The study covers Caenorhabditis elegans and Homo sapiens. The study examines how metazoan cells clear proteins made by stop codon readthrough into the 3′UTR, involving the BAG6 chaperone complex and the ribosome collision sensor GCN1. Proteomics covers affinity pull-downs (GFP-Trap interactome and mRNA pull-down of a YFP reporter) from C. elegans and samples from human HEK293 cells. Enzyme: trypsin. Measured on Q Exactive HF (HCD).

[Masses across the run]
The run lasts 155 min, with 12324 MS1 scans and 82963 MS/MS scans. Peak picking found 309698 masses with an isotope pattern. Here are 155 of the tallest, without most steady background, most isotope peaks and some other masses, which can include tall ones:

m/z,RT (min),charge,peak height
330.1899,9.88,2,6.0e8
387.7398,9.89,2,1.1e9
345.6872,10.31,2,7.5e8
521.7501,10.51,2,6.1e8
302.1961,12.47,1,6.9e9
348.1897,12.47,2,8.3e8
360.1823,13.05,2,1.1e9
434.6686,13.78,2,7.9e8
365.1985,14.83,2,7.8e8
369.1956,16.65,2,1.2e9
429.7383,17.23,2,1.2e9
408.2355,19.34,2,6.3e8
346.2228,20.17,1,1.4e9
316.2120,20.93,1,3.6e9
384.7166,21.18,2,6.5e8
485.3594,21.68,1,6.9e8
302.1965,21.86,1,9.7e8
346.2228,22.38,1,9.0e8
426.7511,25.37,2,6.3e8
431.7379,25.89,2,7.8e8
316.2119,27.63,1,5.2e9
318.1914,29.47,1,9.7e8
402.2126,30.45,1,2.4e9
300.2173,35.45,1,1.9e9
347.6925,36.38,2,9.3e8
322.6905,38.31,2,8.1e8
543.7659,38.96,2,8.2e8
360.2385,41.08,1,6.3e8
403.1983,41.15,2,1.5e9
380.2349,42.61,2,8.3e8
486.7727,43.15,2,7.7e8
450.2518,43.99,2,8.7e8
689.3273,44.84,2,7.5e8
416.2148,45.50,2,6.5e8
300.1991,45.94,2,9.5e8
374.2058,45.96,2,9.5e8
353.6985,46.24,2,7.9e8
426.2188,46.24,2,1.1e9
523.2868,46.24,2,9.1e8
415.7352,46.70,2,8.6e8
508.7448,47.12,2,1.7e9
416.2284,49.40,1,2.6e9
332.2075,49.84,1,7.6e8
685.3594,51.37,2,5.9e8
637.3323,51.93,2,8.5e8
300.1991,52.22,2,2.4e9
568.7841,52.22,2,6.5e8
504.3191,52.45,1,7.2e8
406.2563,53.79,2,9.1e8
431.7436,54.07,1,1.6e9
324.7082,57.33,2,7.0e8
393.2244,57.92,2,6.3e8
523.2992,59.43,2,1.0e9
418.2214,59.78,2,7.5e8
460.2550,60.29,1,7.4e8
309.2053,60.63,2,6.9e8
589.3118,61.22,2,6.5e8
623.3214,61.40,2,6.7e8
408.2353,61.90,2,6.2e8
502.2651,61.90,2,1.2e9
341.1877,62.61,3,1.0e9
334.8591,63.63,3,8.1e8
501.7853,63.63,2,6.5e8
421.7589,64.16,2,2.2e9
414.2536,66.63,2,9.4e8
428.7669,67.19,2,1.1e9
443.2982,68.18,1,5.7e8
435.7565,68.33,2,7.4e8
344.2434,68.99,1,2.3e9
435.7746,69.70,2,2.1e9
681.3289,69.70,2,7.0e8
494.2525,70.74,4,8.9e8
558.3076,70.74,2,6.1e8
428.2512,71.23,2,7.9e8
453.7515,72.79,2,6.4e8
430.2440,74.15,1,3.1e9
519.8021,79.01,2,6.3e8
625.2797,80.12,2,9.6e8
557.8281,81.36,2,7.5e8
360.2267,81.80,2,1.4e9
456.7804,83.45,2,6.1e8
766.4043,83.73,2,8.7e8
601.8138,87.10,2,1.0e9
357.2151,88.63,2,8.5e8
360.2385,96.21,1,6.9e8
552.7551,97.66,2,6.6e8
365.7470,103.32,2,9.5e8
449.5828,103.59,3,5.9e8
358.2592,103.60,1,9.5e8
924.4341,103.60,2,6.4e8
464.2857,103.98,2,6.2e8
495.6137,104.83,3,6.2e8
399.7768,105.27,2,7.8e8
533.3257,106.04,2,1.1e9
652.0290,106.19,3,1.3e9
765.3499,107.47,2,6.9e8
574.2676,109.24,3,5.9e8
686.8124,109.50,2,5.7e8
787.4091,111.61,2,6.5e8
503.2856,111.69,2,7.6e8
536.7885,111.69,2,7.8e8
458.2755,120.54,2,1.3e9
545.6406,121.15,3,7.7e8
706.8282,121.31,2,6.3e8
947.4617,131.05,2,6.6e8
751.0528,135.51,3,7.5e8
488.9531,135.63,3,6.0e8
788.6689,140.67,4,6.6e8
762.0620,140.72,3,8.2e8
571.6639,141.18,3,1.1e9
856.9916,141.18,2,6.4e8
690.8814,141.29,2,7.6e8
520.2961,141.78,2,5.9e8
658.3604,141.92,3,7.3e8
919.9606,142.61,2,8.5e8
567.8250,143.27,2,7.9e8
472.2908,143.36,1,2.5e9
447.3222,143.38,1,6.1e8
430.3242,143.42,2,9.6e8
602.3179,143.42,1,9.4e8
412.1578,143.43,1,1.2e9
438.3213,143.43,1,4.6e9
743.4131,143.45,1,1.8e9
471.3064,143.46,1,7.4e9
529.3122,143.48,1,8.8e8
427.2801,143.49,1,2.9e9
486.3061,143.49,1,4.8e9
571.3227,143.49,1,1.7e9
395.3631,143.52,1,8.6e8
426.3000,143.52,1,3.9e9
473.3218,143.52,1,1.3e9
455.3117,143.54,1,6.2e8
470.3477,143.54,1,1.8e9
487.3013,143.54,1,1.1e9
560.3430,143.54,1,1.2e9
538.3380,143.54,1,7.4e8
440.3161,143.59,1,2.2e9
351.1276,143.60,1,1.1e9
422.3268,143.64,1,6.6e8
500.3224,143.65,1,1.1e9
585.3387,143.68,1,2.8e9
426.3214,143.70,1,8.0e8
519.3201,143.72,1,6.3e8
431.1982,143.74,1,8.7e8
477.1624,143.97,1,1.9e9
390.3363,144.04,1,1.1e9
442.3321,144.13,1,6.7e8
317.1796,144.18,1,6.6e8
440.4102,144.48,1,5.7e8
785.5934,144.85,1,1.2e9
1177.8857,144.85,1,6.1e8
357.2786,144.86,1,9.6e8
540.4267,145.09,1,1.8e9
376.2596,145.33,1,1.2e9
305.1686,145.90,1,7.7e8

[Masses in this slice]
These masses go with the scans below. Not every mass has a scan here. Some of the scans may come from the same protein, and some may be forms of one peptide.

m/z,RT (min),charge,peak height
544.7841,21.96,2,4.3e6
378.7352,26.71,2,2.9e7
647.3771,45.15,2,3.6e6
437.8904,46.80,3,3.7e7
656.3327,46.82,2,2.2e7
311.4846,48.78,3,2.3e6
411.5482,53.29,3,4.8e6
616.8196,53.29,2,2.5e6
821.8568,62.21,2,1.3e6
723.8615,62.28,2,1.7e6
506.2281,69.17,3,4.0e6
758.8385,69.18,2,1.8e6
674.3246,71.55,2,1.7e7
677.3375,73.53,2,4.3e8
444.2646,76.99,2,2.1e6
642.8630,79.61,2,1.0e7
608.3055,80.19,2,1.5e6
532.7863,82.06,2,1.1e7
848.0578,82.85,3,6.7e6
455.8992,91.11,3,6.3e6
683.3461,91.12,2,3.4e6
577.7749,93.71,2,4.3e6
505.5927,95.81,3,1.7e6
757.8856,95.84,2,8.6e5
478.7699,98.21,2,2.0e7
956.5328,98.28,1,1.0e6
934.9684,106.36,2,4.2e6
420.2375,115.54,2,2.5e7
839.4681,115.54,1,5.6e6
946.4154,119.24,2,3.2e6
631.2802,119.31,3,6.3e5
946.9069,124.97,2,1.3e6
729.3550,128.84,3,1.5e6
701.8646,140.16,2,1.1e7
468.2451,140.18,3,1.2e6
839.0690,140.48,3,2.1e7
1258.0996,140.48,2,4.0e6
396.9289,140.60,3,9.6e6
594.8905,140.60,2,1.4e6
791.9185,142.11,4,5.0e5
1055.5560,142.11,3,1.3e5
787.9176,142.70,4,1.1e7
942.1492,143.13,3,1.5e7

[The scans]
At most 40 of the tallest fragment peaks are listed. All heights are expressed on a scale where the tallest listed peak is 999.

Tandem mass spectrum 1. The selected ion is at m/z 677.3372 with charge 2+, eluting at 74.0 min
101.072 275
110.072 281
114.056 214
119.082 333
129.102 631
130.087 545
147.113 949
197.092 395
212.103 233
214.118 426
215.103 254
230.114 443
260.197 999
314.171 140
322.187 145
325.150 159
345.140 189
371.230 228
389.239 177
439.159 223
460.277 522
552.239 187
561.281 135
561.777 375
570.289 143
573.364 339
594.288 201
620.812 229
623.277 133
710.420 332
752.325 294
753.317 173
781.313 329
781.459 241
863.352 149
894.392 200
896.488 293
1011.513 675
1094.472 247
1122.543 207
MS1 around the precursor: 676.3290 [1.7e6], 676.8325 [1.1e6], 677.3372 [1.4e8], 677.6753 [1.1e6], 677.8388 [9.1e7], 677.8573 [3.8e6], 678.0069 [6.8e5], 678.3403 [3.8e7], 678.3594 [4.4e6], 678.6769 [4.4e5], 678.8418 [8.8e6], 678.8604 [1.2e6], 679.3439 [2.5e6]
Candidate: (+42.01)-ATQDDAHLAELK
Assignment confidence: 99%
Protein: Small ribosomal subunit protein uS19 (rps-15, Q9XVP0)
Explained peaks: y1 at 147.113, y2 at 260.197, y3 at 389.239, y4 at 460.277, y5 at 573.364, y6 at 710.420, y7 at 781.459, y8 at 896.488, y9 at 1011.513, y10++ at 570.289, y11++ at 620.812, b1 at 114.056, b2 at 215.103, b7 at 781.313, b8 at 894.392, b10 at 1094.472, y1-H2O at 129.102, y1-NH3 at 130.087, y3-H2O at 371.230, y10-NH3 at 1122.543, y10-H2O++ at 561.281, y10-NH3++ at 561.777, b2-H2O at 197.092, b3-H2O at 325.150, a7 at 753.317, internal TQ-H2O at 212.103, internal TQ at 230.114, internal LAE at 314.171, internal AHL at 322.187, internal TQD at 345.140, internal DDAH at 439.159, imm. Q at 101.072, imm. H at 110.072

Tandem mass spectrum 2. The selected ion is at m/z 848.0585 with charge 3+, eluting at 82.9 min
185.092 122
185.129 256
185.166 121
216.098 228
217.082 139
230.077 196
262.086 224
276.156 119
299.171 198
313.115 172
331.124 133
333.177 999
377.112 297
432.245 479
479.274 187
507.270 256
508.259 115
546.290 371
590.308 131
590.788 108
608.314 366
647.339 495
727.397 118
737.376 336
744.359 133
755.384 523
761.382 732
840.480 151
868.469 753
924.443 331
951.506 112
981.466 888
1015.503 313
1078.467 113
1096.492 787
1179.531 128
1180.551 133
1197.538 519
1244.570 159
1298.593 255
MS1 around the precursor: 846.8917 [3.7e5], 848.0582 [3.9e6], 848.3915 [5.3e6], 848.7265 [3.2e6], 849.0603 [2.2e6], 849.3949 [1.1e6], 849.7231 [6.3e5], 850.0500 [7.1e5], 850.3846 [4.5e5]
Candidate: LANAHTFIM(+15.99)NDTTDGYNTNVGEK
Assignment confidence: 99%
Protein: ABC-type antigen peptide transporter (haf-9, O44897)
Explained peaks: y2 at 276.156, y3 at 333.177, y4 at 432.245, y5 at 546.290, y6 at 647.339, y7 at 761.382, y8 at 924.443, y9 at 981.466, y10 at 1096.492, y11 at 1197.538, y12 at 1298.593, y21++ at 1179.531, b2 at 185.129, b3 at 299.171, b5 at 507.270, b6 at 608.314, b7 at 755.384, b8 at 868.469, b9 at 1015.503, b9++ at 508.259, b11 at 1244.570, y7-NH3 at 744.359, b6-H2O at 590.308, b7-H2O at 737.376, b9-CH4SO at 951.506, a5 at 479.274, a8 at 840.480, internal NT at 216.098, internal DT at 217.082, internal ND at 230.077, internal M(+15.99)N at 262.086, internal NDT-H2O at 313.115, internal NDT at 331.124, internal M(+15.99)ND at 377.112

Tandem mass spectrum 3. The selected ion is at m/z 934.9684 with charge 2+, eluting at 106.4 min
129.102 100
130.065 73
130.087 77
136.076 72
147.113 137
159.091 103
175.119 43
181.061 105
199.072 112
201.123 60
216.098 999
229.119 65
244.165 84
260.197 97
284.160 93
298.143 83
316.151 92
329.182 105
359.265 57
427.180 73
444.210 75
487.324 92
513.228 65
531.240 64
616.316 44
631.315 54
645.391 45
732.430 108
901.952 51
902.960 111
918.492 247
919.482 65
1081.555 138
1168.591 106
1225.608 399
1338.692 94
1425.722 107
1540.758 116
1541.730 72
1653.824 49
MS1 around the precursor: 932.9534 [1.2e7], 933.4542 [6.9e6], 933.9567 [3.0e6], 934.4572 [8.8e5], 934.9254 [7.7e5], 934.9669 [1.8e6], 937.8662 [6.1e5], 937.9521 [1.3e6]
Candidate: SQIDSLGSYGESSAQVLK
Assignment confidence: 99%
Protein: Probable mannose-6-phosphate isomerase (ZK632.4, P34650)
Explained peaks: y1 at 147.113, y2 at 260.197, y3 at 359.265, y4 at 487.324, y6 at 645.391, y7 at 732.430, y9 at 918.492, y10 at 1081.555, y11 at 1168.591, y12 at 1225.608, y13 at 1338.692, y14 at 1425.722, y15 at 1540.758, y16 at 1653.824, b2 at 216.098, b3 at 329.182, b4 at 444.210, b5 at 531.240, y1-H2O at 129.102, y1-NH3 at 130.087, b2-NH3 at 199.072, b4-NH3 at 427.180, b5-H2O at 513.228, internal SL at 201.123, internal ID at 229.119, internal IDS-H2O at 298.143, internal IDS at 316.151, imm. Y at 136.076

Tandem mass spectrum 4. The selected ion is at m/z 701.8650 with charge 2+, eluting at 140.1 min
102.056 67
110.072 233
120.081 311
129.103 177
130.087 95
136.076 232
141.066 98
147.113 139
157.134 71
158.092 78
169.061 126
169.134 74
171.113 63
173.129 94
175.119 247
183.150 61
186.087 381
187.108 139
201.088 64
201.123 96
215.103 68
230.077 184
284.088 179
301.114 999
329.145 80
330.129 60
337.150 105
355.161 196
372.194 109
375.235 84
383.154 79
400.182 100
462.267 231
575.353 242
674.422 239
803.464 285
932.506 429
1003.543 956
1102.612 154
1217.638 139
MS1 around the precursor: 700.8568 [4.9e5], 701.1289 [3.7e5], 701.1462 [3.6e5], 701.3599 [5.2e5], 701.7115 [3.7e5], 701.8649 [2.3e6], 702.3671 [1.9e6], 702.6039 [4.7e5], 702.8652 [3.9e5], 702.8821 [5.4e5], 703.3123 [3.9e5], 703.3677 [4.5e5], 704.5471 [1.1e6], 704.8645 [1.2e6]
Candidate: ANDVAEEVLSSIR
Assignment confidence: 99%
Protein: ABC-type antigen peptide transporter (haf-9, O44897)
Explained peaks: y1 at 175.119, y3 at 375.235, y4 at 462.267, y5 at 575.353, y6 at 674.422, y7 at 803.464, y8 at 932.506, y9 at 1003.543, y10 at 1102.612, y11 at 1217.638, b2 at 186.087, b3 at 301.114, b4 at 400.182, b2-NH3 at 169.061, b3-NH3 at 284.088, b4-NH3 at 383.154, a2 at 158.092, internal VA at 171.113, internal LS-CO at 173.129, internal DV-CO at 187.108, internal AE at 201.088, internal LS at 201.123, internal DV at 215.103, internal ND at 230.077, internal NDV at 329.145, internal AEE at 330.129, imm. E at 102.056

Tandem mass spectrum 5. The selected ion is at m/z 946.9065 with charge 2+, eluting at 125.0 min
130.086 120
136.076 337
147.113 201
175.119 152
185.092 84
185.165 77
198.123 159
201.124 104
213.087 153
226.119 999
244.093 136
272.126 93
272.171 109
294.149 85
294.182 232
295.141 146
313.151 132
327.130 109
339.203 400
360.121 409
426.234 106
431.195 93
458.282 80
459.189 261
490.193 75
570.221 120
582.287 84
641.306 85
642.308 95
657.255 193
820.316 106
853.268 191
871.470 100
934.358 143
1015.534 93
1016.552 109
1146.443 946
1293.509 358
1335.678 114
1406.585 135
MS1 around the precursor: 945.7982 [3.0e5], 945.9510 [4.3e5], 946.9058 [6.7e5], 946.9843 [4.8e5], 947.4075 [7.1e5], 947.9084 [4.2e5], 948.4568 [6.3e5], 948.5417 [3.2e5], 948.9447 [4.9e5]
Candidate: unassigned

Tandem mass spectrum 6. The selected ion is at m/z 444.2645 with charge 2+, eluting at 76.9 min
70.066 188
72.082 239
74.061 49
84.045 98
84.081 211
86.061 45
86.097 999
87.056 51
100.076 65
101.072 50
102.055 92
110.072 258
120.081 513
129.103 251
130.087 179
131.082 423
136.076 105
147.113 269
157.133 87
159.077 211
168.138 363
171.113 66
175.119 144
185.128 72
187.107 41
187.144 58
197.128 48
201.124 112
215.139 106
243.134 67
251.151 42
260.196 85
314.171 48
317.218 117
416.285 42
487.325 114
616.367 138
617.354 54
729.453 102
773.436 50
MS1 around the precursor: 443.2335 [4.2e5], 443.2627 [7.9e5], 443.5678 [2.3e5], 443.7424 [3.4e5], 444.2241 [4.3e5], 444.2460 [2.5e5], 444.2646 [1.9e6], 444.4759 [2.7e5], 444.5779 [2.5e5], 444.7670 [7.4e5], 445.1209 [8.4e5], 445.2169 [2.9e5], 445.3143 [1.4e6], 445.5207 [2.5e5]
Candidate: SALEAVGLK
Assignment confidence: 99%
Protein: Kynurenine 3-monooxygenase (kmo-1, Q21795)
Explained peaks: y1 at 147.113, y2 at 260.196, y3 at 317.218, y4 at 416.285, y5 at 487.325, y6 at 616.367, y7 at 729.453, b2 at 159.077, y1-H2O at 129.103, y1-NH3 at 130.087, a2 at 131.082, internal AL-CO at 157.133, internal AV at 171.113, internal AL at 185.128, internal LE-CO at 215.139, internal LE at 243.134, internal ALE at 314.171, imm. V at 72.082, imm. E-H2O at 84.045, imm. K-NH3 at 84.081, imm. L/I at 86.097, imm. E at 102.055

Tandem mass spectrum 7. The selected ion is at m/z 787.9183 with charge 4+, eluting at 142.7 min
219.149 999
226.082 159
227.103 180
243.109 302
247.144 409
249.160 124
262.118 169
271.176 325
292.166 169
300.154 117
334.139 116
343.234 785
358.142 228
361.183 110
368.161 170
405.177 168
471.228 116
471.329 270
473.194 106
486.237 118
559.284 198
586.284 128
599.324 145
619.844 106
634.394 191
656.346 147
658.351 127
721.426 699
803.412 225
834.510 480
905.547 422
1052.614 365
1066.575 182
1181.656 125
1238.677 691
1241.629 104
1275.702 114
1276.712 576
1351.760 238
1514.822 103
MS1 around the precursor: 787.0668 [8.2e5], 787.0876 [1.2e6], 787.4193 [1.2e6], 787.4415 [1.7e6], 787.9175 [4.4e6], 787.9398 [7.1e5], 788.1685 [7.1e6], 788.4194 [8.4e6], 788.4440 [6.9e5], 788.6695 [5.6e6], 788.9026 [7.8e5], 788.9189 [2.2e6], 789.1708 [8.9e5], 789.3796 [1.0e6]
Candidate: VFNQTEIKPEMIGFYLGEFAISYKPVK
Assignment confidence: 99%
Protein: Small ribosomal subunit protein uS19 (rps-15, Q9XVP0)
Explained peaks: y3 at 343.234, y4 at 471.329, y5 at 634.394, y6 at 721.426, y7 at 834.510, y8 at 905.547, y9 at 1052.614, y10 at 1181.656, y11 at 1238.677, y11++ at 619.844, y12 at 1351.760, y13 at 1514.822, b2 at 247.144, b3 at 361.183, a2 at 219.149, internal PE at 227.103, internal NQ at 243.109, internal FN at 262.118, internal YK at 292.166, internal LGE at 300.154, internal GEF at 334.139, internal PEM at 358.142, internal GFY at 368.161, internal GEFA at 405.177, internal PEMI at 471.228, internal KPEM at 486.237

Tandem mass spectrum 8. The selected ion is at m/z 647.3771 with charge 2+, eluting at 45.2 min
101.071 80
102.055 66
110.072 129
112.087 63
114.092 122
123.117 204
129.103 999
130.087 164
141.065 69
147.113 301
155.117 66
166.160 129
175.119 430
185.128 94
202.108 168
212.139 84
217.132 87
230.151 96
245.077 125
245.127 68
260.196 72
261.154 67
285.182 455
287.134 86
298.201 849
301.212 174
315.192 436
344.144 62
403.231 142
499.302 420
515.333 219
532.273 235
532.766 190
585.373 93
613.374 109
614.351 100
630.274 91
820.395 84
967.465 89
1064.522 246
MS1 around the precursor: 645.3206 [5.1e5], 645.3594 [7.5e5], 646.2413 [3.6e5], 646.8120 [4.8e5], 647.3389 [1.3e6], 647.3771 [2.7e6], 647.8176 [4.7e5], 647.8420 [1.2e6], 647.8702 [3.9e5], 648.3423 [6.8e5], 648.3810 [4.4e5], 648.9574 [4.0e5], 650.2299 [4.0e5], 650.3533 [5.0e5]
Candidate: not identified

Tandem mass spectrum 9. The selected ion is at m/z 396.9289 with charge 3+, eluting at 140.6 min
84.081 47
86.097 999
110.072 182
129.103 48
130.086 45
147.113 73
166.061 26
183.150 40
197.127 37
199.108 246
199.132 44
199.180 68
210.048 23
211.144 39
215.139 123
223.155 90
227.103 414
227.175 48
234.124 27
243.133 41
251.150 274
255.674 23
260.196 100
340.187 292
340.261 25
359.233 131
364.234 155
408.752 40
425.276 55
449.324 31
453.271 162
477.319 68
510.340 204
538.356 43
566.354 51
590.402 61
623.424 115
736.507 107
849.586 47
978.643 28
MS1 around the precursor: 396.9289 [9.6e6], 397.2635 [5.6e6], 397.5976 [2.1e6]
Candidate: LPEILILHLK
Assignment confidence: 98%
Protein: Ubiquitin carboxyl-terminal hydrolase (usp-4, V6CJY2)
Explained peaks: y1 at 147.113, y2 at 260.196, y3++ at 199.132, y4 at 510.340, y4++ at 255.674, y5 at 623.424, y6 at 736.507, y7 at 849.586, y8 at 978.643, y9+++ at 359.233, b2 at 211.144, b3 at 340.187, b4 at 453.271, b5 at 566.354, y1-H2O at 129.103, y1-NH3 at 130.086, a2 at 183.150, a4 at 425.276, a5 at 538.356, internal PE-CO at 199.108, internal IL-CO at 199.180, internal EI-CO at 215.139, internal LH-CO at 223.155, internal PE at 227.103, internal IL at 227.175, internal EI at 243.133, internal LH at 251.150, internal ILI at 340.261, internal ILH at 364.234, internal LILH at 477.319, imm. K-NH3 at 84.081, imm. L/I at 86.097, imm. H at 110.072

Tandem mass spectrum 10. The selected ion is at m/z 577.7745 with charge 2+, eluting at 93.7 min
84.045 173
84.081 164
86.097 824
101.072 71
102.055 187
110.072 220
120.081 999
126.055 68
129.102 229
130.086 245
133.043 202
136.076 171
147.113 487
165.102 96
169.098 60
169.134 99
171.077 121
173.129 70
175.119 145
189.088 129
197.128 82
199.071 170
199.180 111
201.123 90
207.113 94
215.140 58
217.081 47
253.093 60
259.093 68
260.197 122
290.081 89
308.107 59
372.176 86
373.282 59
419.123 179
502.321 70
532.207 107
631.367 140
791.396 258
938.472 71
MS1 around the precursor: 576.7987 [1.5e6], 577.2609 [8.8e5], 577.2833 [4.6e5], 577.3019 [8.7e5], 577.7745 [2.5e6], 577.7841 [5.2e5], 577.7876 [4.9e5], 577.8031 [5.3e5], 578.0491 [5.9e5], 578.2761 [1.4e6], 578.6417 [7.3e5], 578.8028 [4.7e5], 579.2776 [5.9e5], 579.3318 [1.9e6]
Candidate: ESFC(+57.02)EELIK
Assignment confidence: 99%
Protein: Saposin B-type domain-containing protein (spp-13, O17387)
Explained peaks: y1 at 147.113, y2 at 260.197, y3 at 373.282, y4 at 502.321, y5 at 631.367, y6 at 791.396, y7 at 938.472, b2 at 217.081, y1-H2O at 129.102, y1-NH3 at 130.086, b2-H2O at 199.071, a1 at 102.055, a2 at 189.088, internal EE at 259.093, internal C(+57.02)E at 290.081, internal FC(+57.02) at 308.107, internal EEL at 372.176, internal C(+57.02)EE at 419.123, internal C(+57.02)EEL at 532.207, imm. E-H2O at 84.045, imm. K-NH3 at 84.081, imm. L/I at 86.097, imm. F at 120.081, imm. C(cam) at 133.043

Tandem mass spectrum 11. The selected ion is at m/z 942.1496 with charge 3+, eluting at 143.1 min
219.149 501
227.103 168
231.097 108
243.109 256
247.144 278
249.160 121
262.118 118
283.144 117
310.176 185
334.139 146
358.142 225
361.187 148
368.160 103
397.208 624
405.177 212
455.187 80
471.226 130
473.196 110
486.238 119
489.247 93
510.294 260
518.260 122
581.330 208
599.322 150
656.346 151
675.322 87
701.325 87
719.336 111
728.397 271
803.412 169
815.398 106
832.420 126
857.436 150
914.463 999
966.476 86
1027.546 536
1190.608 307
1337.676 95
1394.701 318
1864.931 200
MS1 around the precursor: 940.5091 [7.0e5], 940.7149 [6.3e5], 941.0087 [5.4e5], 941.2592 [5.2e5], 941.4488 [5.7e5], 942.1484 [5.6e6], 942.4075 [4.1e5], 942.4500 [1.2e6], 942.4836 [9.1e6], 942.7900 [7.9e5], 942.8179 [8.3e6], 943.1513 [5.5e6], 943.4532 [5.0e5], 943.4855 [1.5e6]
Compared with scan 7, the neutral mass is about 324.22 Da lighter. The peaks in common include that scan's b2 and b3. Moved by the same mass: scan 7's y5 to 310.176 (y2 here), y6 to 397.208 (y3 here), y7 to 510.294 (y4 here), y8 to 581.330 (y5 here), y9 to 728.397 (y6 here).
Candidate: VFNQTEIKPEMIGFYLGEFAISYK
Assignment confidence: 99%
Protein: Small ribosomal subunit protein uS19 (rps-15, Q9XVP0)
Explained peaks: y2 at 310.176, y3 at 397.208, y4 at 510.294, y5 at 581.330, y6 at 728.397, y7 at 857.436, y8 at 914.463, y9 at 1027.546, y10 at 1190.608, y11 at 1337.676, y12 at 1394.701, y16 at 1864.931, b2 at 247.144, b3 at 361.187, b4 at 489.247, b6 at 719.336, b7 at 832.420, b6-H2O at 701.325, b7-NH3 at 815.398, a2 at 219.149, internal PE at 227.103, internal TE at 231.097, internal NQ at 243.109, internal FN at 262.118, internal GEF at 334.139, internal PEM at 358.142, internal GFY at 368.160, internal GEFA at 405.177, internal PEMI at 471.226, internal NQTE at 473.196, internal KPEM at 486.238, internal PEMIGF at 675.322

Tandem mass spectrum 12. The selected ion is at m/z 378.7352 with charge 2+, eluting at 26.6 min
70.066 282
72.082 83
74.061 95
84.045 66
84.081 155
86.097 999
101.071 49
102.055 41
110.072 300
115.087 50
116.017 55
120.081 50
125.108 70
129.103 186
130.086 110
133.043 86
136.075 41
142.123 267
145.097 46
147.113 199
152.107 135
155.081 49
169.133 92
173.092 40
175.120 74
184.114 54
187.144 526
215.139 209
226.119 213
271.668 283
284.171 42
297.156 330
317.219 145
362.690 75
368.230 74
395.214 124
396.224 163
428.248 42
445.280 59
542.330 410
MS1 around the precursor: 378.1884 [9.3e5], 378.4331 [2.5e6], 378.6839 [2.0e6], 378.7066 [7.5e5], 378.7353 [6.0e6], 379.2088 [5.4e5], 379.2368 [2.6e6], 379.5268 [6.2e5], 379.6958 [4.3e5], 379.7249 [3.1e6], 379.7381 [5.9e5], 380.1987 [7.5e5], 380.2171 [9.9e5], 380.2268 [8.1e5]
Candidate: LTPQAVK
Assignment confidence: 60%
Protein: Eukaryotic translation initiation factor 2 subunit 1 (eif-2alpha, Q9BKU3), if the peptide is right
Explained peaks: y1 at 147.113, y3 at 317.219, y4 at 445.280, y5 at 542.330, y5++ at 271.668, b2 at 215.139, y1-H2O at 129.103, y1-NH3 at 130.086, y4-NH3 at 428.248, a2 at 187.144, internal PQ at 226.119, internal PQA at 297.156, internal PQAV at 396.224, imm. P at 70.066, imm. V at 72.082, imm. T at 74.061, imm. Q-NH3 at 84.045, imm. K-NH3 at 84.081, imm. L/I at 86.097, imm. Q at 101.071

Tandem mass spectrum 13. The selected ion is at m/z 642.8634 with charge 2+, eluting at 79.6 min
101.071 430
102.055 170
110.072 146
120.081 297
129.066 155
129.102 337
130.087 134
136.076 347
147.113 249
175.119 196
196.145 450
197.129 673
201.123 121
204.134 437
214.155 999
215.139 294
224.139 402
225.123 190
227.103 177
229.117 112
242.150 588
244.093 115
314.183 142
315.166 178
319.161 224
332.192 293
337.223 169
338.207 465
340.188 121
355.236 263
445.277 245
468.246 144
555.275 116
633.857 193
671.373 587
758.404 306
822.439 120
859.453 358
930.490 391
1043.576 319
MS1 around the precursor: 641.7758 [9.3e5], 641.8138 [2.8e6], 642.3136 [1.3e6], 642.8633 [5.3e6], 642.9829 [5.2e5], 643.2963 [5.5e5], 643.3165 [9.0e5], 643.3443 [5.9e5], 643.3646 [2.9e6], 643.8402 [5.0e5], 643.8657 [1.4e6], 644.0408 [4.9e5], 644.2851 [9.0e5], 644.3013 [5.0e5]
Candidate: QLLATSPELQGK
Assignment confidence: 99%
Protein: Probable mannose-6-phosphate isomerase (ZK632.4, P34650)
Explained peaks: y1 at 147.113, y2 at 204.134, y3 at 332.192, y4 at 445.277, y6 at 671.373, y7 at 758.404, y8 at 859.453, y9 at 930.490, y10 at 1043.576, b2 at 242.150, b3 at 355.236, y1-H2O at 129.102, y1-NH3 at 130.087, y3-H2O at 314.183, y3-NH3 at 315.166, b2-H2O at 224.139, b2-NH3 at 225.123, b3-H2O at 337.223, b3-NH3 at 338.207, b8-H2O at 822.439, a1 at 101.071, a2 at 214.155, precursor-H2O++ at 633.857, internal PE at 227.103, internal PEL at 340.188, internal PELQ at 468.246, imm. E at 102.055

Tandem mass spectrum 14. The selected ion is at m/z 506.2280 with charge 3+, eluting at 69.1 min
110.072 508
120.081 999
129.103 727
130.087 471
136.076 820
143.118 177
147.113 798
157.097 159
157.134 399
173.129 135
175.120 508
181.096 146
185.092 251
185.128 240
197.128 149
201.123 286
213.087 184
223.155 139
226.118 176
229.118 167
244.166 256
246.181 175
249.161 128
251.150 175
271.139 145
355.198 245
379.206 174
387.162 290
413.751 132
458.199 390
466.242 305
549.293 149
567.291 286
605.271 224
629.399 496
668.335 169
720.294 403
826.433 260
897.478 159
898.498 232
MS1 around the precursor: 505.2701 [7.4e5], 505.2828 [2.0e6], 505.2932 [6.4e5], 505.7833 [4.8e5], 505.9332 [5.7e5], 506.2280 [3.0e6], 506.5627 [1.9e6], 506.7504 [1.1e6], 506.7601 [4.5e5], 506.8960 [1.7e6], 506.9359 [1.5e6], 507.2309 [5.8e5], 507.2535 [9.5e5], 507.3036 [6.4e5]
Candidate: RDDAFDETTSFGR
Assignment confidence: 99%
Protein: CUB-like domain-containing protein (C29F3.7, O17616)
Explained peaks: y1 at 175.120, y3 at 379.206, y4 at 466.242, y5 at 567.291, y6 at 668.335, b3 at 387.162, b4 at 458.199, b5 at 605.271, b6 at 720.294, imm. F at 120.081

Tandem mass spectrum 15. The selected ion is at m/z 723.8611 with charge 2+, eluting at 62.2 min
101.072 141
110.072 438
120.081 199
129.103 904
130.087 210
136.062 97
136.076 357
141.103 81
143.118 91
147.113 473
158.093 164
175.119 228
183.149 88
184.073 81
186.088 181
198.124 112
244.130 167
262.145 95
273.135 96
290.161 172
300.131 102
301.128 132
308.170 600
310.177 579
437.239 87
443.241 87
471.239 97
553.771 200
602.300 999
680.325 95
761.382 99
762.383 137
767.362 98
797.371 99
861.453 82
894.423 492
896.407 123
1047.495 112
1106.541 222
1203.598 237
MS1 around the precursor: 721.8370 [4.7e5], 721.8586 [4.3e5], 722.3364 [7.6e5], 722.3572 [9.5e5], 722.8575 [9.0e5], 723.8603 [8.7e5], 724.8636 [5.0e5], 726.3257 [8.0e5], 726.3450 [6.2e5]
Candidate: none found

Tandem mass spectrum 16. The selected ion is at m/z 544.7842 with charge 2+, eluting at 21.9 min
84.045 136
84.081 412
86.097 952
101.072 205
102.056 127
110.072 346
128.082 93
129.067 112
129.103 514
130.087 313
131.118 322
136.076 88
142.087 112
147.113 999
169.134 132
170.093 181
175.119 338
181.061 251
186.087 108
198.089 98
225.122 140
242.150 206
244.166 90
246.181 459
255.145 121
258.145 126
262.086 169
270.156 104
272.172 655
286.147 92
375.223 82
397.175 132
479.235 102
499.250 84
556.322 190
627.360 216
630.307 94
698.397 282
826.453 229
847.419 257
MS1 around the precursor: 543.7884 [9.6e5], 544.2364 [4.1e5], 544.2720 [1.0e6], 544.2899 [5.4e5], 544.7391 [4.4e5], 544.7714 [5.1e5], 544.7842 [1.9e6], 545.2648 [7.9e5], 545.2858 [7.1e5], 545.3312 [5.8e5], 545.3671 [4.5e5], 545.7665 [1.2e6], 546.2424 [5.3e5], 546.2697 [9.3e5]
Candidate: LQTNQEVEK
Assignment confidence: 85%
Protein: GPI transamidase component GAB1 (pigu-1, Q22672)
Explained peaks: y1 at 147.113, y3 at 375.223, y7 at 847.419, b2 at 242.150, y1-H2O at 129.103, y1-NH3 at 130.087, y2-H2O at 258.145, y8-H2O++ at 479.235, b2-NH3 at 225.122, imm. E-H2O at 84.045, imm. K-NH3 at 84.081, imm. L/I at 86.097, imm. Q at 101.072, imm. E at 102.056

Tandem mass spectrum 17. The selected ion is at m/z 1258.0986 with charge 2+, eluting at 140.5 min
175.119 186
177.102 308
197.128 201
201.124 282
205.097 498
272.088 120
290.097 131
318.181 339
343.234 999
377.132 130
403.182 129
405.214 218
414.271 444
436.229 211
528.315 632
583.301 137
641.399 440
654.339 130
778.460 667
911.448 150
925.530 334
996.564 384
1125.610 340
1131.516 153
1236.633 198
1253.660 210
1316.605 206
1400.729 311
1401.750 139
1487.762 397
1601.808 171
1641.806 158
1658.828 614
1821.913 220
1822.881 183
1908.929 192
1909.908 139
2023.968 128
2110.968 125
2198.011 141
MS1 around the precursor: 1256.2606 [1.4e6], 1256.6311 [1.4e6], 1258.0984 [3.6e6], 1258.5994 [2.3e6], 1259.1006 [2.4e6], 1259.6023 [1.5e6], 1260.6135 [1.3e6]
Candidate: GFISSDSYGNSFQEAFHINAPVK
Assignment confidence: 99%
Protein: CUB-like domain-containing protein (C29F3.7, O17616)
Explained peaks: y3 at 343.234, y4 at 414.271, y5 at 528.315, y6 at 641.399, y7 at 778.460, y8 at 925.530, y9 at 996.564, y10 at 1125.610, y11 at 1253.660, y12 at 1400.729, y13 at 1487.762, y14 at 1601.808, y15 at 1658.828, y16 at 1821.913, y16++ at 911.448, y17 at 1908.929, y18 at 2023.968, y19 at 2110.968, y20 at 2198.011, b2 at 205.097, b3 at 318.181, b4 at 405.214, y11-NH3 at 1236.633, y15-NH3 at 1641.806, a2 at 177.102, internal PV at 197.128, internal IS at 201.124, internal SSD-H2O at 272.088, internal SSD at 290.097, internal SSDS at 377.132, internal ISSD at 403.182, internal HINA at 436.229

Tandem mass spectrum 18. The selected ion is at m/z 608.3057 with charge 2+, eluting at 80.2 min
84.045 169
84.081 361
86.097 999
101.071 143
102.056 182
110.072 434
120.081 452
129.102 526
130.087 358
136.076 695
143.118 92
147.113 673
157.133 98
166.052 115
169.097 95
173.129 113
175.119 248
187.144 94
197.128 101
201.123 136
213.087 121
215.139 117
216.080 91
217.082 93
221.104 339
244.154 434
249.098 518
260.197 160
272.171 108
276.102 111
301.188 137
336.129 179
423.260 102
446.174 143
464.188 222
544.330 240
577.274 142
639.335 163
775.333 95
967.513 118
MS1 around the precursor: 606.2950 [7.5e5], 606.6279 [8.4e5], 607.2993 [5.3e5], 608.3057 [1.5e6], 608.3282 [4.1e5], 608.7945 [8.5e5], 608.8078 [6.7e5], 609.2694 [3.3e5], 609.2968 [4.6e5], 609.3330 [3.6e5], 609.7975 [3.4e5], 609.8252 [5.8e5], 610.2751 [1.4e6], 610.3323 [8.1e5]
Candidate: (-17.03)-QHSQISEYLK
Assignment confidence: 99%
Protein: Probable mannose-6-phosphate isomerase (ZK632.4, P34650)
Explained peaks: y1 at 147.113, y2 at 260.197, y3 at 423.260, y5 at 639.335, y8 at 967.513, b2 at 249.098, b3 at 336.129, b4 at 464.188, b5 at 577.274, y1-H2O at 129.102, y1-NH3 at 130.087, b4-H2O at 446.174, b7-H2O at 775.333, a1 at 84.045, a2 at 221.104, internal IS-CO at 173.129, internal IS at 201.123, internal SE at 217.082, imm. K-NH3 at 84.081, imm. L/I at 86.097, imm. Q at 101.071, imm. E at 102.056, imm. H at 110.072, imm. Y at 136.076

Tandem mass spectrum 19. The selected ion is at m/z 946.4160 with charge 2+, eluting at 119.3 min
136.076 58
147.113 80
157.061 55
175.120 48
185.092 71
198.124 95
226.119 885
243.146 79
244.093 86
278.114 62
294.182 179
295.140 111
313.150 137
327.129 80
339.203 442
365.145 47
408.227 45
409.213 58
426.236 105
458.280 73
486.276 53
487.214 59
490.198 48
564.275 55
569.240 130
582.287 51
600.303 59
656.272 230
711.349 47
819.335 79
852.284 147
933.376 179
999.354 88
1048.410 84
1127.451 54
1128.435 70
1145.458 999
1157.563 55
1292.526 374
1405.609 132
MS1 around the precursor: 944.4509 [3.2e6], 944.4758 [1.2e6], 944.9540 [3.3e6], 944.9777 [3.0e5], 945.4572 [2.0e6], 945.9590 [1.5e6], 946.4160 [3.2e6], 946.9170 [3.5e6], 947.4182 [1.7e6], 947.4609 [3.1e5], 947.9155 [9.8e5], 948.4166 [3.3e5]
Candidate: SSSPQLFPDNYSC(+57.02)DFK
Assignment confidence: 99%
Protein: CUB-like domain-containing protein (C29F3.7, O17616)
Explained peaks: y1 at 147.113, y2 at 294.182, y3 at 409.213, y4 at 569.240, y5 at 656.272, y6 at 819.335, y7 at 933.376, y8 at 1048.410, y9 at 1145.458, y10 at 1292.526, y11 at 1405.609, b5 at 487.214, b6 at 600.303, y9-H2O at 1127.451, y9-NH3 at 1128.435, b2-H2O at 157.061, b3-H2O at 244.093, b6-H2O at 582.287, internal SP at 185.092, internal PQ-CO at 198.124, internal PQ at 226.119, internal NY at 278.114, internal SPQ-H2O at 295.140, internal SPQ at 313.150, internal PDN at 327.129, internal PQL at 339.203, internal NYS at 365.145, internal SPQL at 426.236, imm. Y at 136.076

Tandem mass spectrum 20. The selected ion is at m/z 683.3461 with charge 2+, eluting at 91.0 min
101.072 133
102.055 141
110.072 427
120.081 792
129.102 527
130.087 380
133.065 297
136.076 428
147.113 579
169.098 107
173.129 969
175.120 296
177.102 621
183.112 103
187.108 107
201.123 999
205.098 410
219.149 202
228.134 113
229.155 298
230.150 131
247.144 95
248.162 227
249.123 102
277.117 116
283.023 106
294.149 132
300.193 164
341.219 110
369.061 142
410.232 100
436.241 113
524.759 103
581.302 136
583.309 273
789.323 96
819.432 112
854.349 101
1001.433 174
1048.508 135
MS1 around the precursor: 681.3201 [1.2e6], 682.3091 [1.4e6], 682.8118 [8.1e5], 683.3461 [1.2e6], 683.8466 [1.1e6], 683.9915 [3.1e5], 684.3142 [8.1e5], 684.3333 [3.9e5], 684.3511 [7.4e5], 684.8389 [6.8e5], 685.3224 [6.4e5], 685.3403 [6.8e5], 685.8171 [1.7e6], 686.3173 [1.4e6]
Candidate: GFLNDHVFSTTK
Assignment confidence: 99%
Protein: Ubiquitin carboxyl-terminal hydrolase (usp-4, V6CJY2)
Explained peaks: y1 at 147.113, y2 at 248.162, y4 at 436.241, y5 at 583.309, y7 at 819.432, y9 at 1048.508, y9++ at 524.759, y10++ at 581.302, b2 at 205.098, y1-H2O at 129.102, y1-NH3 at 130.087, y2-H2O at 230.150, a2 at 177.102, internal VF-CO at 219.149, internal LN at 228.134, internal VF at 247.144, imm. H at 110.072, imm. F at 120.081

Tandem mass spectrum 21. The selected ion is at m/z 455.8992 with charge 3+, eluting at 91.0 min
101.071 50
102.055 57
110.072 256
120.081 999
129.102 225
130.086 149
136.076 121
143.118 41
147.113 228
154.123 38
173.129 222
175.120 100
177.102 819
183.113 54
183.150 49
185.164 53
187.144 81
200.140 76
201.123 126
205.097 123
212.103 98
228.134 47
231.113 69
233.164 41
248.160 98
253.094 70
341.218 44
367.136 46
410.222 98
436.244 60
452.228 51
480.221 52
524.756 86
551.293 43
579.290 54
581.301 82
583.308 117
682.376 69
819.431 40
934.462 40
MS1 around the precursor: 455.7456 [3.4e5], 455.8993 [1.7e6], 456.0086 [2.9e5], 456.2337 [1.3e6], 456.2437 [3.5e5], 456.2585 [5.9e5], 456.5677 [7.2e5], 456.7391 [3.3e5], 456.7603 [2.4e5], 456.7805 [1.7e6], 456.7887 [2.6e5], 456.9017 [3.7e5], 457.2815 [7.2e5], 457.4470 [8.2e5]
Same neutral mass as scan 20, in a different charge state and at about the same time. The peaks in common include scan 20's b2, y1, y2, y4, y5, y7, y9++ and y10++.
Candidate: GFLNDHVFSTTK
Assignment confidence: 99%
Protein: Ubiquitin carboxyl-terminal hydrolase (usp-4, V6CJY2)
Explained peaks: y1 at 147.113, y2 at 248.160, y4 at 436.244, y5 at 583.308, y6 at 682.376, y7 at 819.431, y7++ at 410.222, y8 at 934.462, y9++ at 524.756, y10++ at 581.301, b2 at 205.097, y1-H2O at 129.102, y1-NH3 at 130.086, a2 at 177.102, internal LN-CO at 200.140, internal LN at 228.134, internal DH at 253.094, internal NDH at 367.136, internal LNDH at 480.221, imm. H at 110.072, imm. F at 120.081

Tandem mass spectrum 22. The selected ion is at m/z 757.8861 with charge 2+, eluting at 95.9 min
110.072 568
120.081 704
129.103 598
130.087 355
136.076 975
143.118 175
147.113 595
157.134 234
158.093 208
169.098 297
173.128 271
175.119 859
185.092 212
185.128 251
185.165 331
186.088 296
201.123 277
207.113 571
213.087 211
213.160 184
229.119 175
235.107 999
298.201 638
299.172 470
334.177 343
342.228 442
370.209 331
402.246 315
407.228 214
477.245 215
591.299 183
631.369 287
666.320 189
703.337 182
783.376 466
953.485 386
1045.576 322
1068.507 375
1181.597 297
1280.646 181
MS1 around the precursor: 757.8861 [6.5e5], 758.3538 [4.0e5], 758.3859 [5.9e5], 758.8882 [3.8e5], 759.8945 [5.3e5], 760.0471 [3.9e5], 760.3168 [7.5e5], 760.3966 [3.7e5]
Candidate: AYVLDGLHEDLNR
Assignment confidence: 99%
Protein: Ubiquitin carboxyl-terminal hydrolase (usp-4, V6CJY2)
Explained peaks: y1 at 175.119, y3 at 402.246, y6 at 783.376, y8 at 953.485, y8++ at 477.245, y9 at 1068.507, y10 at 1181.597, y10++ at 591.299, y11 at 1280.646, b2 at 235.107, b3 at 334.177, y1-NH3 at 158.093, a2 at 207.113, internal VL-CO at 185.165, internal LD-CO at 201.123, internal VL at 213.160, internal LD at 229.119, imm. H at 110.072, imm. Y at 136.076

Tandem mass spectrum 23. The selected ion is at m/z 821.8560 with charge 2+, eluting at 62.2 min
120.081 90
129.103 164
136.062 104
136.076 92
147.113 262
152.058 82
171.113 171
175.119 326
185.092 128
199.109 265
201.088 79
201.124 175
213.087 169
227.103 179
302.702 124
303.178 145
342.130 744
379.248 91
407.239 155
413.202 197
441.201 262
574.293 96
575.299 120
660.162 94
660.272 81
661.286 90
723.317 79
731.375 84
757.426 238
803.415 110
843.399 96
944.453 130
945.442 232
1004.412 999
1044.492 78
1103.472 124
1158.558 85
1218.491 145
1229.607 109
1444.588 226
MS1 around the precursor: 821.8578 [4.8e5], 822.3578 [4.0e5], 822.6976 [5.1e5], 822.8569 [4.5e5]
Candidate: PTPEDVPMDENDAGR
Assignment confidence: 99%
Protein: Ubiquitin carboxyl-terminal hydrolase (usp-4, V6CJY2)
Explained peaks: y1 at 175.119, y3 at 303.178, y6 at 661.286, y9 at 1004.412, y10 at 1103.472, y11 at 1218.491, y13 at 1444.588, b2 at 199.109, a2 at 171.113, internal PED at 342.130

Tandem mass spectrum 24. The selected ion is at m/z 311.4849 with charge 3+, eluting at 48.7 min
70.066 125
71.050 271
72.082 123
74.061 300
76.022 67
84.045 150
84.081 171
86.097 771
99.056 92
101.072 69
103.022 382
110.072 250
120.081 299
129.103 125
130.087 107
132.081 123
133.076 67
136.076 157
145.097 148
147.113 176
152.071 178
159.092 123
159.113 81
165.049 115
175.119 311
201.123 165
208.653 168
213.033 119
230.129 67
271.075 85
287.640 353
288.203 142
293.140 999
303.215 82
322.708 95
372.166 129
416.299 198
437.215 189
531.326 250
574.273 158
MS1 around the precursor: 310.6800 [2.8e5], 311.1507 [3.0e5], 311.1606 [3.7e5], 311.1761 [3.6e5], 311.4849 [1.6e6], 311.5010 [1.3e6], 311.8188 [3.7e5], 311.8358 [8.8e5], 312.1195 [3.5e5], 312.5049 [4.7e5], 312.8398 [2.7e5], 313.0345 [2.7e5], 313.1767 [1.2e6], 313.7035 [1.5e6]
Candidate: TAWHFDR
Assignment confidence: 95%
Protein: Eukaryotic translation initiation factor 2 subunit 1 (eif-2alpha, Q9BKU3)
Explained peaks: y1 at 175.119, y3 at 437.215, y4 at 574.273, y4++ at 287.640, y5-NH3++ at 372.166, a1 at 74.061, a2 at 145.097, imm. H at 110.072, imm. F at 120.081, imm. W at 159.092

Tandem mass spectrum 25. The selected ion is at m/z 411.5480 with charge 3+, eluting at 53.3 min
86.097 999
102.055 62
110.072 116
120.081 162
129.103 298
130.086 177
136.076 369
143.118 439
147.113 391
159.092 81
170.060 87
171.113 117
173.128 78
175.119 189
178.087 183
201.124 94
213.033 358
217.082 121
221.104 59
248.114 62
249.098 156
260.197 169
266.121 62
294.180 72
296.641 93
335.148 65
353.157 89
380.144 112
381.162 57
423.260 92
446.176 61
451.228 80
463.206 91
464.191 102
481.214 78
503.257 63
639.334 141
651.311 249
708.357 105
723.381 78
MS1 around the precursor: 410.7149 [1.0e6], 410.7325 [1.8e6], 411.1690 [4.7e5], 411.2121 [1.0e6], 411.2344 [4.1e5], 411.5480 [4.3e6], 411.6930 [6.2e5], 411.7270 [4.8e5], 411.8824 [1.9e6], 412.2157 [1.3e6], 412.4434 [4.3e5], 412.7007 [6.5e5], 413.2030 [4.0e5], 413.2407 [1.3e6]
Compared with scan 18, this peptide measures about 17.03 Da heavier. Recurring here: scan 18's y1, y2, y3 and y5. Shifted by that mass: scan 18's b2 to 266.121, b3 to 353.157, b4 to 481.214.
Candidate: QHSQISEYLK
Assignment confidence: 99%
Protein: Probable mannose-6-phosphate isomerase (ZK632.4, P34650)
Explained peaks: y1 at 147.113, y2 at 260.197, y3 at 423.260, y5 at 639.334, b2 at 266.121, b3 at 353.157, b4 at 481.214, y1-H2O at 129.103, y1-NH3 at 130.086, b2-H2O at 248.114, b2-NH3 at 249.098, b3-H2O at 335.148, b4-H2O at 463.206, b4-NH3 at 464.191, internal IS-CO at 173.128, internal IS at 201.124, internal SE at 217.082, internal SEY at 380.144, imm. L/I at 86.097, imm. E at 102.055, imm. H at 110.072, imm. Y at 136.076

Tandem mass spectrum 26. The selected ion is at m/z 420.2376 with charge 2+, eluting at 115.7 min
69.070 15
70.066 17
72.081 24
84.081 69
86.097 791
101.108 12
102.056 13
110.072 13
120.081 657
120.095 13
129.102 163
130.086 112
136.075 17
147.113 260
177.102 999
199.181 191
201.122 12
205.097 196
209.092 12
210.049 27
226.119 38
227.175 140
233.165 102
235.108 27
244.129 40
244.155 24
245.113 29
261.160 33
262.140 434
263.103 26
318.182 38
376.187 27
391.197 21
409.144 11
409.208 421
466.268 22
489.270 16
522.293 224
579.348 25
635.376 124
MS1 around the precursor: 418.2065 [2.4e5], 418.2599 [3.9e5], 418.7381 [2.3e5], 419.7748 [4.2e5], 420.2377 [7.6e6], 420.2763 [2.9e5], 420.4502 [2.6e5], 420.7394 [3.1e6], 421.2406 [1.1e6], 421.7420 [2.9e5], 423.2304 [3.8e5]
Candidate: GFIIFDK
Assignment confidence: 98%
Protein: CUB-like domain-containing protein (C29F3.7, O17616)
Explained peaks: y1 at 147.113, y2 at 262.140, y3 at 409.208, y4 at 522.293, y5 at 635.376, b2 at 205.097, b3 at 318.182, y1-H2O at 129.102, y1-NH3 at 130.086, y2-H2O at 244.129, y2-NH3 at 245.113, y3-H2O at 391.197, a2 at 177.102, internal II-CO at 199.181, internal II at 227.175, internal FI-CO at 233.165, internal FD-CO at 235.108, internal FI at 261.160, internal FD at 263.103, internal IFD at 376.187, internal IIFD at 489.270, imm. K-NH3 at 84.081, imm. L/I at 86.097, imm. K at 101.108, imm. F at 120.081

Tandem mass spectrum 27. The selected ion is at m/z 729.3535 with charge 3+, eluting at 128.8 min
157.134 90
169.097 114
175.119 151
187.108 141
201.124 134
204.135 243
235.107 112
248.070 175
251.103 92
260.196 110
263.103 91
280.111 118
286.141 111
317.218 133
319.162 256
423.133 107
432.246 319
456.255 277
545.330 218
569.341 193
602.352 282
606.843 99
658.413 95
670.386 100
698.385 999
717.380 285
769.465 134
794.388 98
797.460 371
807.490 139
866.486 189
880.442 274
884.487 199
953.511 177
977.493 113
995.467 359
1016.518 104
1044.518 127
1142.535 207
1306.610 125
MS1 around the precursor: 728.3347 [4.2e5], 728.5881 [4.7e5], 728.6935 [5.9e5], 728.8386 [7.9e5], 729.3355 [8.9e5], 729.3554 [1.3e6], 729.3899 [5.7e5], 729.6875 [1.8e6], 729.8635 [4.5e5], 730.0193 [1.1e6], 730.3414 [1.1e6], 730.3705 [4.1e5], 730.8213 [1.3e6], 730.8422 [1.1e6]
Candidate: IRADIEVSC(+57.02)FDYDGIDAVK
Assignment confidence: 99%
Protein: Eukaryotic translation initiation factor 2 subunit 1 (eif-2alpha, Q9BKU3)
Explained peaks: y3 at 317.218, y4 at 432.246, y5 at 545.330, y6 at 602.352, y7 at 717.380, y8 at 880.442, y9 at 995.467, y10 at 1142.535, b4 at 456.255, b5 at 569.341, b6 at 698.385, b7 at 797.460, b8 at 884.487, b9 at 1044.518, b11 at 1306.610, a6 at 670.386, a9 at 1016.518, internal VS-H2O at 169.097, internal VS at 187.108, internal FD-CO at 235.107, internal SC(+57.02) at 248.070, internal FD at 263.103, internal DGI at 286.141, internal C(+57.02)FD at 423.133

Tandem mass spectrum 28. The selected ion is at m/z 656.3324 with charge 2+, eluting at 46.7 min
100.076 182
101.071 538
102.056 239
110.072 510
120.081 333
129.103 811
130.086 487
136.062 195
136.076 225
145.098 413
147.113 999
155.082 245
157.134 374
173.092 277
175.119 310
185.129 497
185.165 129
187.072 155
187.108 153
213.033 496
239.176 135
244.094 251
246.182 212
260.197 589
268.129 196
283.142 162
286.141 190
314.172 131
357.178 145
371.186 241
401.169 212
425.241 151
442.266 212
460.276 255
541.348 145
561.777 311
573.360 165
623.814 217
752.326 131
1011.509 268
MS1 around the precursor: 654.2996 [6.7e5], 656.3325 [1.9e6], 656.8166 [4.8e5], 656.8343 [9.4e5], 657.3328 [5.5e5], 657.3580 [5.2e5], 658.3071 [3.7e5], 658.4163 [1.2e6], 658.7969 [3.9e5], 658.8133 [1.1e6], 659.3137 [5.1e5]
Compared with scan 1, the neutral mass is about 42.01 Da lighter. The peaks in common include scan 1's y1, y2, y4, y5 and y9. Shifted by that mass: scan 1's b2 to 173.092.
Candidate: ATQDDAHLAELK
Assignment confidence: 99%
Protein: Small ribosomal subunit protein uS19 (rps-15, Q9XVP0)
Explained peaks: y1 at 147.113, y2 at 260.197, y4 at 460.276, y5 at 573.360, y9 at 1011.509, b2 at 173.092, y1-H2O at 129.103, y1-NH3 at 130.086, y4-H2O at 442.266, y10-NH3++ at 561.777, b2-H2O at 155.082, b3-H2O at 283.142, a2 at 145.098, internal LA-CO at 157.134, internal LA at 185.129, internal DA at 187.072, internal QD at 244.094, internal LAE at 314.172, imm. Q at 101.071, imm. E at 102.056, imm. H at 110.072

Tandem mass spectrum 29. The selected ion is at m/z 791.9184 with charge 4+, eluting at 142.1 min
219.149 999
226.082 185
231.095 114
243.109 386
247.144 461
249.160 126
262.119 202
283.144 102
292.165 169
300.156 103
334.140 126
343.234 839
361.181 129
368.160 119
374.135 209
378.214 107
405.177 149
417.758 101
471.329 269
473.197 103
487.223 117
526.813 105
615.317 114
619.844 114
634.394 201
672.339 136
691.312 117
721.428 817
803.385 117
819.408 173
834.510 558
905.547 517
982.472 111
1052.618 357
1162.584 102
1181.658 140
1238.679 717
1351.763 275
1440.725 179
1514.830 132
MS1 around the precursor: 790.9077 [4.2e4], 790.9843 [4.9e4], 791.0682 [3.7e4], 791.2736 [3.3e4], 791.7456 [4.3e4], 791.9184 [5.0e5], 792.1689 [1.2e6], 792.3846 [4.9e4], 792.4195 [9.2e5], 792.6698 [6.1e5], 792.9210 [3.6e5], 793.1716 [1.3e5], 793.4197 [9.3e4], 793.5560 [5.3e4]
Compared with scan 7, the neutral mass is about 16.00 Da heavier. Recurring here: that scan's y7, y8, y9, y10, y11, y11++, y12 and y13.
Candidate: VFNQTEIKPEM(+15.99)IGFYLGEFAISYKPVK
Assignment confidence: 99%
Protein: Small ribosomal subunit protein uS19 (rps-15, Q9XVP0)
Explained peaks: y3 at 343.234, y4 at 471.329, y5 at 634.394, y6 at 721.428, y7 at 834.510, y7++ at 417.758, y8 at 905.547, y9 at 1052.618, y9++ at 526.813, y10 at 1181.658, y11 at 1238.679, y11++ at 619.844, y12 at 1351.763, y13 at 1514.830, b2 at 247.144, a2 at 219.149, internal NQ at 243.109, internal FN at 262.119, internal YK at 292.165, internal LGE at 300.156, internal GEF at 334.140, internal GFY at 368.160, internal PEM(+15.99) at 374.135, internal GEFA at 405.177, internal NQTE at 473.197, internal PEM(+15.99)I at 487.223, internal PEM(+15.99)IGF at 691.312

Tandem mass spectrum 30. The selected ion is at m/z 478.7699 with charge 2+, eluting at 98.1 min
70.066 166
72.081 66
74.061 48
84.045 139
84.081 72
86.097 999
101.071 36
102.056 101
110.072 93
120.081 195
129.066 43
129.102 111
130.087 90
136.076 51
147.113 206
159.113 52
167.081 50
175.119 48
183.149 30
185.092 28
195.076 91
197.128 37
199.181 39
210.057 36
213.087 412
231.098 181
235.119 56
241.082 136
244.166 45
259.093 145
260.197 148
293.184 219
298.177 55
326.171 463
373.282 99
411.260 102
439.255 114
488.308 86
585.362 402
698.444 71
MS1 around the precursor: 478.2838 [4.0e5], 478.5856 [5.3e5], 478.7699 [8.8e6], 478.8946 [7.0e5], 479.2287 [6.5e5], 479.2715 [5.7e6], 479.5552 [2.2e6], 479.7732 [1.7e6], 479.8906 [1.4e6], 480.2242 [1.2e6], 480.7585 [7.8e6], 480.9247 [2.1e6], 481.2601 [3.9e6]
Candidate: EELPDIIK
Assignment confidence: 95%
Protein: Saposin B-type domain-containing protein (spp-13, O17387)
Explained peaks: y1 at 147.113, y2 at 260.197, y3 at 373.282, y4 at 488.308, y5 at 585.362, y5++ at 293.184, y6 at 698.444, b2 at 259.093, y1-H2O at 129.102, y1-NH3 at 130.087, b2-H2O at 241.082, a1 at 102.056, a2 at 231.098, internal PD-CO at 185.092, internal PD at 213.087, internal LPD at 326.171, internal LPDI at 439.255, imm. P at 70.066, imm. E-H2O at 84.045, imm. K-NH3 at 84.081, imm. L/I at 86.097

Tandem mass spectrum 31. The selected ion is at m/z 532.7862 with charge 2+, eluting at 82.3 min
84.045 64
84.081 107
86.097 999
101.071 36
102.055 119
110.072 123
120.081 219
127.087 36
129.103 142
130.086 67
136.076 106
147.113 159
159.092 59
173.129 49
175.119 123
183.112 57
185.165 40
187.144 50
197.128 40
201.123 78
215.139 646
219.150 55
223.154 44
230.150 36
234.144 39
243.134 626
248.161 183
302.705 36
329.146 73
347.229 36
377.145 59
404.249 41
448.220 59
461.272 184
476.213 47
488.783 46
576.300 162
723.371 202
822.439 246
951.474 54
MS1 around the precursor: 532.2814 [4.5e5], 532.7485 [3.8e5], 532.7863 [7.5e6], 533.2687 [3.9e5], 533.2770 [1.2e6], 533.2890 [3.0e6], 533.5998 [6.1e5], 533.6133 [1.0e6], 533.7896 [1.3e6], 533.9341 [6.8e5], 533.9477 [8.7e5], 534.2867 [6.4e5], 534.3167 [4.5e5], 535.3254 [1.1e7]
Candidate: LEVFDGGVTK
Assignment confidence: 99%
Protein: CUB-like domain-containing protein (C29F3.7, O17616)
Explained peaks: y1 at 147.113, y2 at 248.161, y3 at 347.229, y4 at 404.249, y5 at 461.272, y6 at 576.300, y7 at 723.371, y8 at 822.439, y9 at 951.474, b2 at 243.134, y1-H2O at 129.103, y1-NH3 at 130.086, y2-H2O at 230.150, a2 at 215.139, internal VT-CO at 173.129, internal VT-H2O at 183.112, internal VT at 201.123, internal DGGV at 329.146, internal FDGG at 377.145, imm. E-H2O at 84.045, imm. K-NH3 at 84.081, imm. L/I at 86.097, imm. E at 102.055, imm. F at 120.081

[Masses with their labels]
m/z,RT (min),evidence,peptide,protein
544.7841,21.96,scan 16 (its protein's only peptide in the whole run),LQTNQEVEK,pigu-1 (rests on one peptide)
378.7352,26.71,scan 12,LTPQAVK (uncertain),"eif-2alpha, if the peptide is right"
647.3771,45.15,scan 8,unknown,-
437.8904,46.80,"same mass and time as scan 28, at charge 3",ATQDDAHLAELK,rps-15
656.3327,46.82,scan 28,ATQDDAHLAELK,rps-15
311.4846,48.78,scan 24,TAWHFDR,eif-2alpha
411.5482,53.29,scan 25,QHSQISEYLK,ZK632.4
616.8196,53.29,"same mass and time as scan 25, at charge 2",QHSQISEYLK,ZK632.4
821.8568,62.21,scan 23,PTPEDVPMDENDAGR,usp-4
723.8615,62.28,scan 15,unknown,-
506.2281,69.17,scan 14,RDDAFDETTSFGR,C29F3.7
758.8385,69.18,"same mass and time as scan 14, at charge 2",RDDAFDETTSFGR,C29F3.7
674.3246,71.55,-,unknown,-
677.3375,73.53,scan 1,(+42.01)-ATQDDAHLAELK,rps-15
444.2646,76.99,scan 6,SALEAVGLK,kmo-1
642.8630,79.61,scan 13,QLLATSPELQGK,ZK632.4
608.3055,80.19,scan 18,(-17.03)-QHSQISEYLK,ZK632.4
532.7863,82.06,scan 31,LEVFDGGVTK,C29F3.7
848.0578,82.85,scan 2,LANAHTFIM(+15.99)NDTTDGYNTNVGEK,haf-9
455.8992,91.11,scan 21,GFLNDHVFSTTK,usp-4
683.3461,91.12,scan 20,GFLNDHVFSTTK,usp-4
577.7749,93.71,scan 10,ESFC(+57.02)EELIK,spp-13
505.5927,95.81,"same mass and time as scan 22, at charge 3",AYVLDGLHEDLNR,usp-4
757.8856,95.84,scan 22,AYVLDGLHEDLNR,usp-4
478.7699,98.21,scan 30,EELPDIIK,spp-13
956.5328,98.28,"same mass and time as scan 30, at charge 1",EELPDIIK,spp-13
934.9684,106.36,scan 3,SQIDSLGSYGESSAQVLK,ZK632.4
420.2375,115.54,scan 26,GFIIFDK,C29F3.7
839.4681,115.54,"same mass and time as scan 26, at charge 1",GFIIFDK,C29F3.7
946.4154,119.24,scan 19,SSSPQLFPDNYSC(+57.02)DFK,C29F3.7
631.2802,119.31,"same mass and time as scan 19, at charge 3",SSSPQLFPDNYSC(+57.02)DFK,C29F3.7
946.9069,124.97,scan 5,unknown,-
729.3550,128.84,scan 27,IRADIEVSC(+57.02)FDYDGIDAVK,eif-2alpha
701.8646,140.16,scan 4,ANDVAEEVLSSIR,haf-9
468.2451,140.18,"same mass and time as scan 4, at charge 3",ANDVAEEVLSSIR,haf-9
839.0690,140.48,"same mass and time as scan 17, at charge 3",GFISSDSYGNSFQEAFHINAPVK,C29F3.7
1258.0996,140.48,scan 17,GFISSDSYGNSFQEAFHINAPVK,C29F3.7
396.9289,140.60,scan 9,LPEILILHLK,usp-4
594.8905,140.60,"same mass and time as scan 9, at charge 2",LPEILILHLK,usp-4
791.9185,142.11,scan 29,VFNQTEIKPEM(+15.99)IGFYLGEFAISYKPVK,rps-15
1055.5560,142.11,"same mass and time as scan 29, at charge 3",VFNQTEIKPEM(+15.99)IGFYLGEFAISYKPVK,rps-15
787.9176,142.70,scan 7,VFNQTEIKPEMIGFYLGEFAISYKPVK,rps-15
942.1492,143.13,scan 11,VFNQTEIKPEMIGFYLGEFAISYK,rps-15

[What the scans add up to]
- Scans 1, 7, 11, 28 and 29: 3 peptides of Small ribosomal subunit protein uS19 (rps-15, Q9XVP0). These scans cover residues 2-13 and 107-133 of its 151 residues.
- Scans 2 and 4: 2 peptides of ABC-type antigen peptide transporter (haf-9, O44897). These scans cover residues 382-394 and 636-658 of its 815 residues.
- Scans 3, 13, 18 and 25: 3 peptides of Probable mannose-6-phosphate isomerase (ZK632.4, P34650). These scans cover residues 66-77, 142-151 and 166-183 of its 416 residues.
- Scans 9, 20, 21, 22 and 23: 4 peptides of Ubiquitin carboxyl-terminal hydrolase (usp-4, V6CJY2). These scans cover residues 2-16, 452-464, 662-673 and 819-828 of its 980 residues.
- Scans 10 and 30: 2 peptides of Saposin B-type domain-containing protein (spp-13, O17387). These scans cover residues 93-109 of its 125 residues.
- Scans 14, 17, 19, 26 and 31: 5 peptides of CUB-like domain-containing protein (C29F3.7, O17616). These scans cover residues 28-34, 50-65, 307-316, 357-369 and 371-393 of its 491 residues.
- Scans 24 and 27: 2 peptides of Eukaryotic translation initiation factor 2 subunit 1 (eif-2alpha, Q9BKU3). These scans cover residues 131-137 and 187-205 of its 342 residues. Scan 12 may belong here too.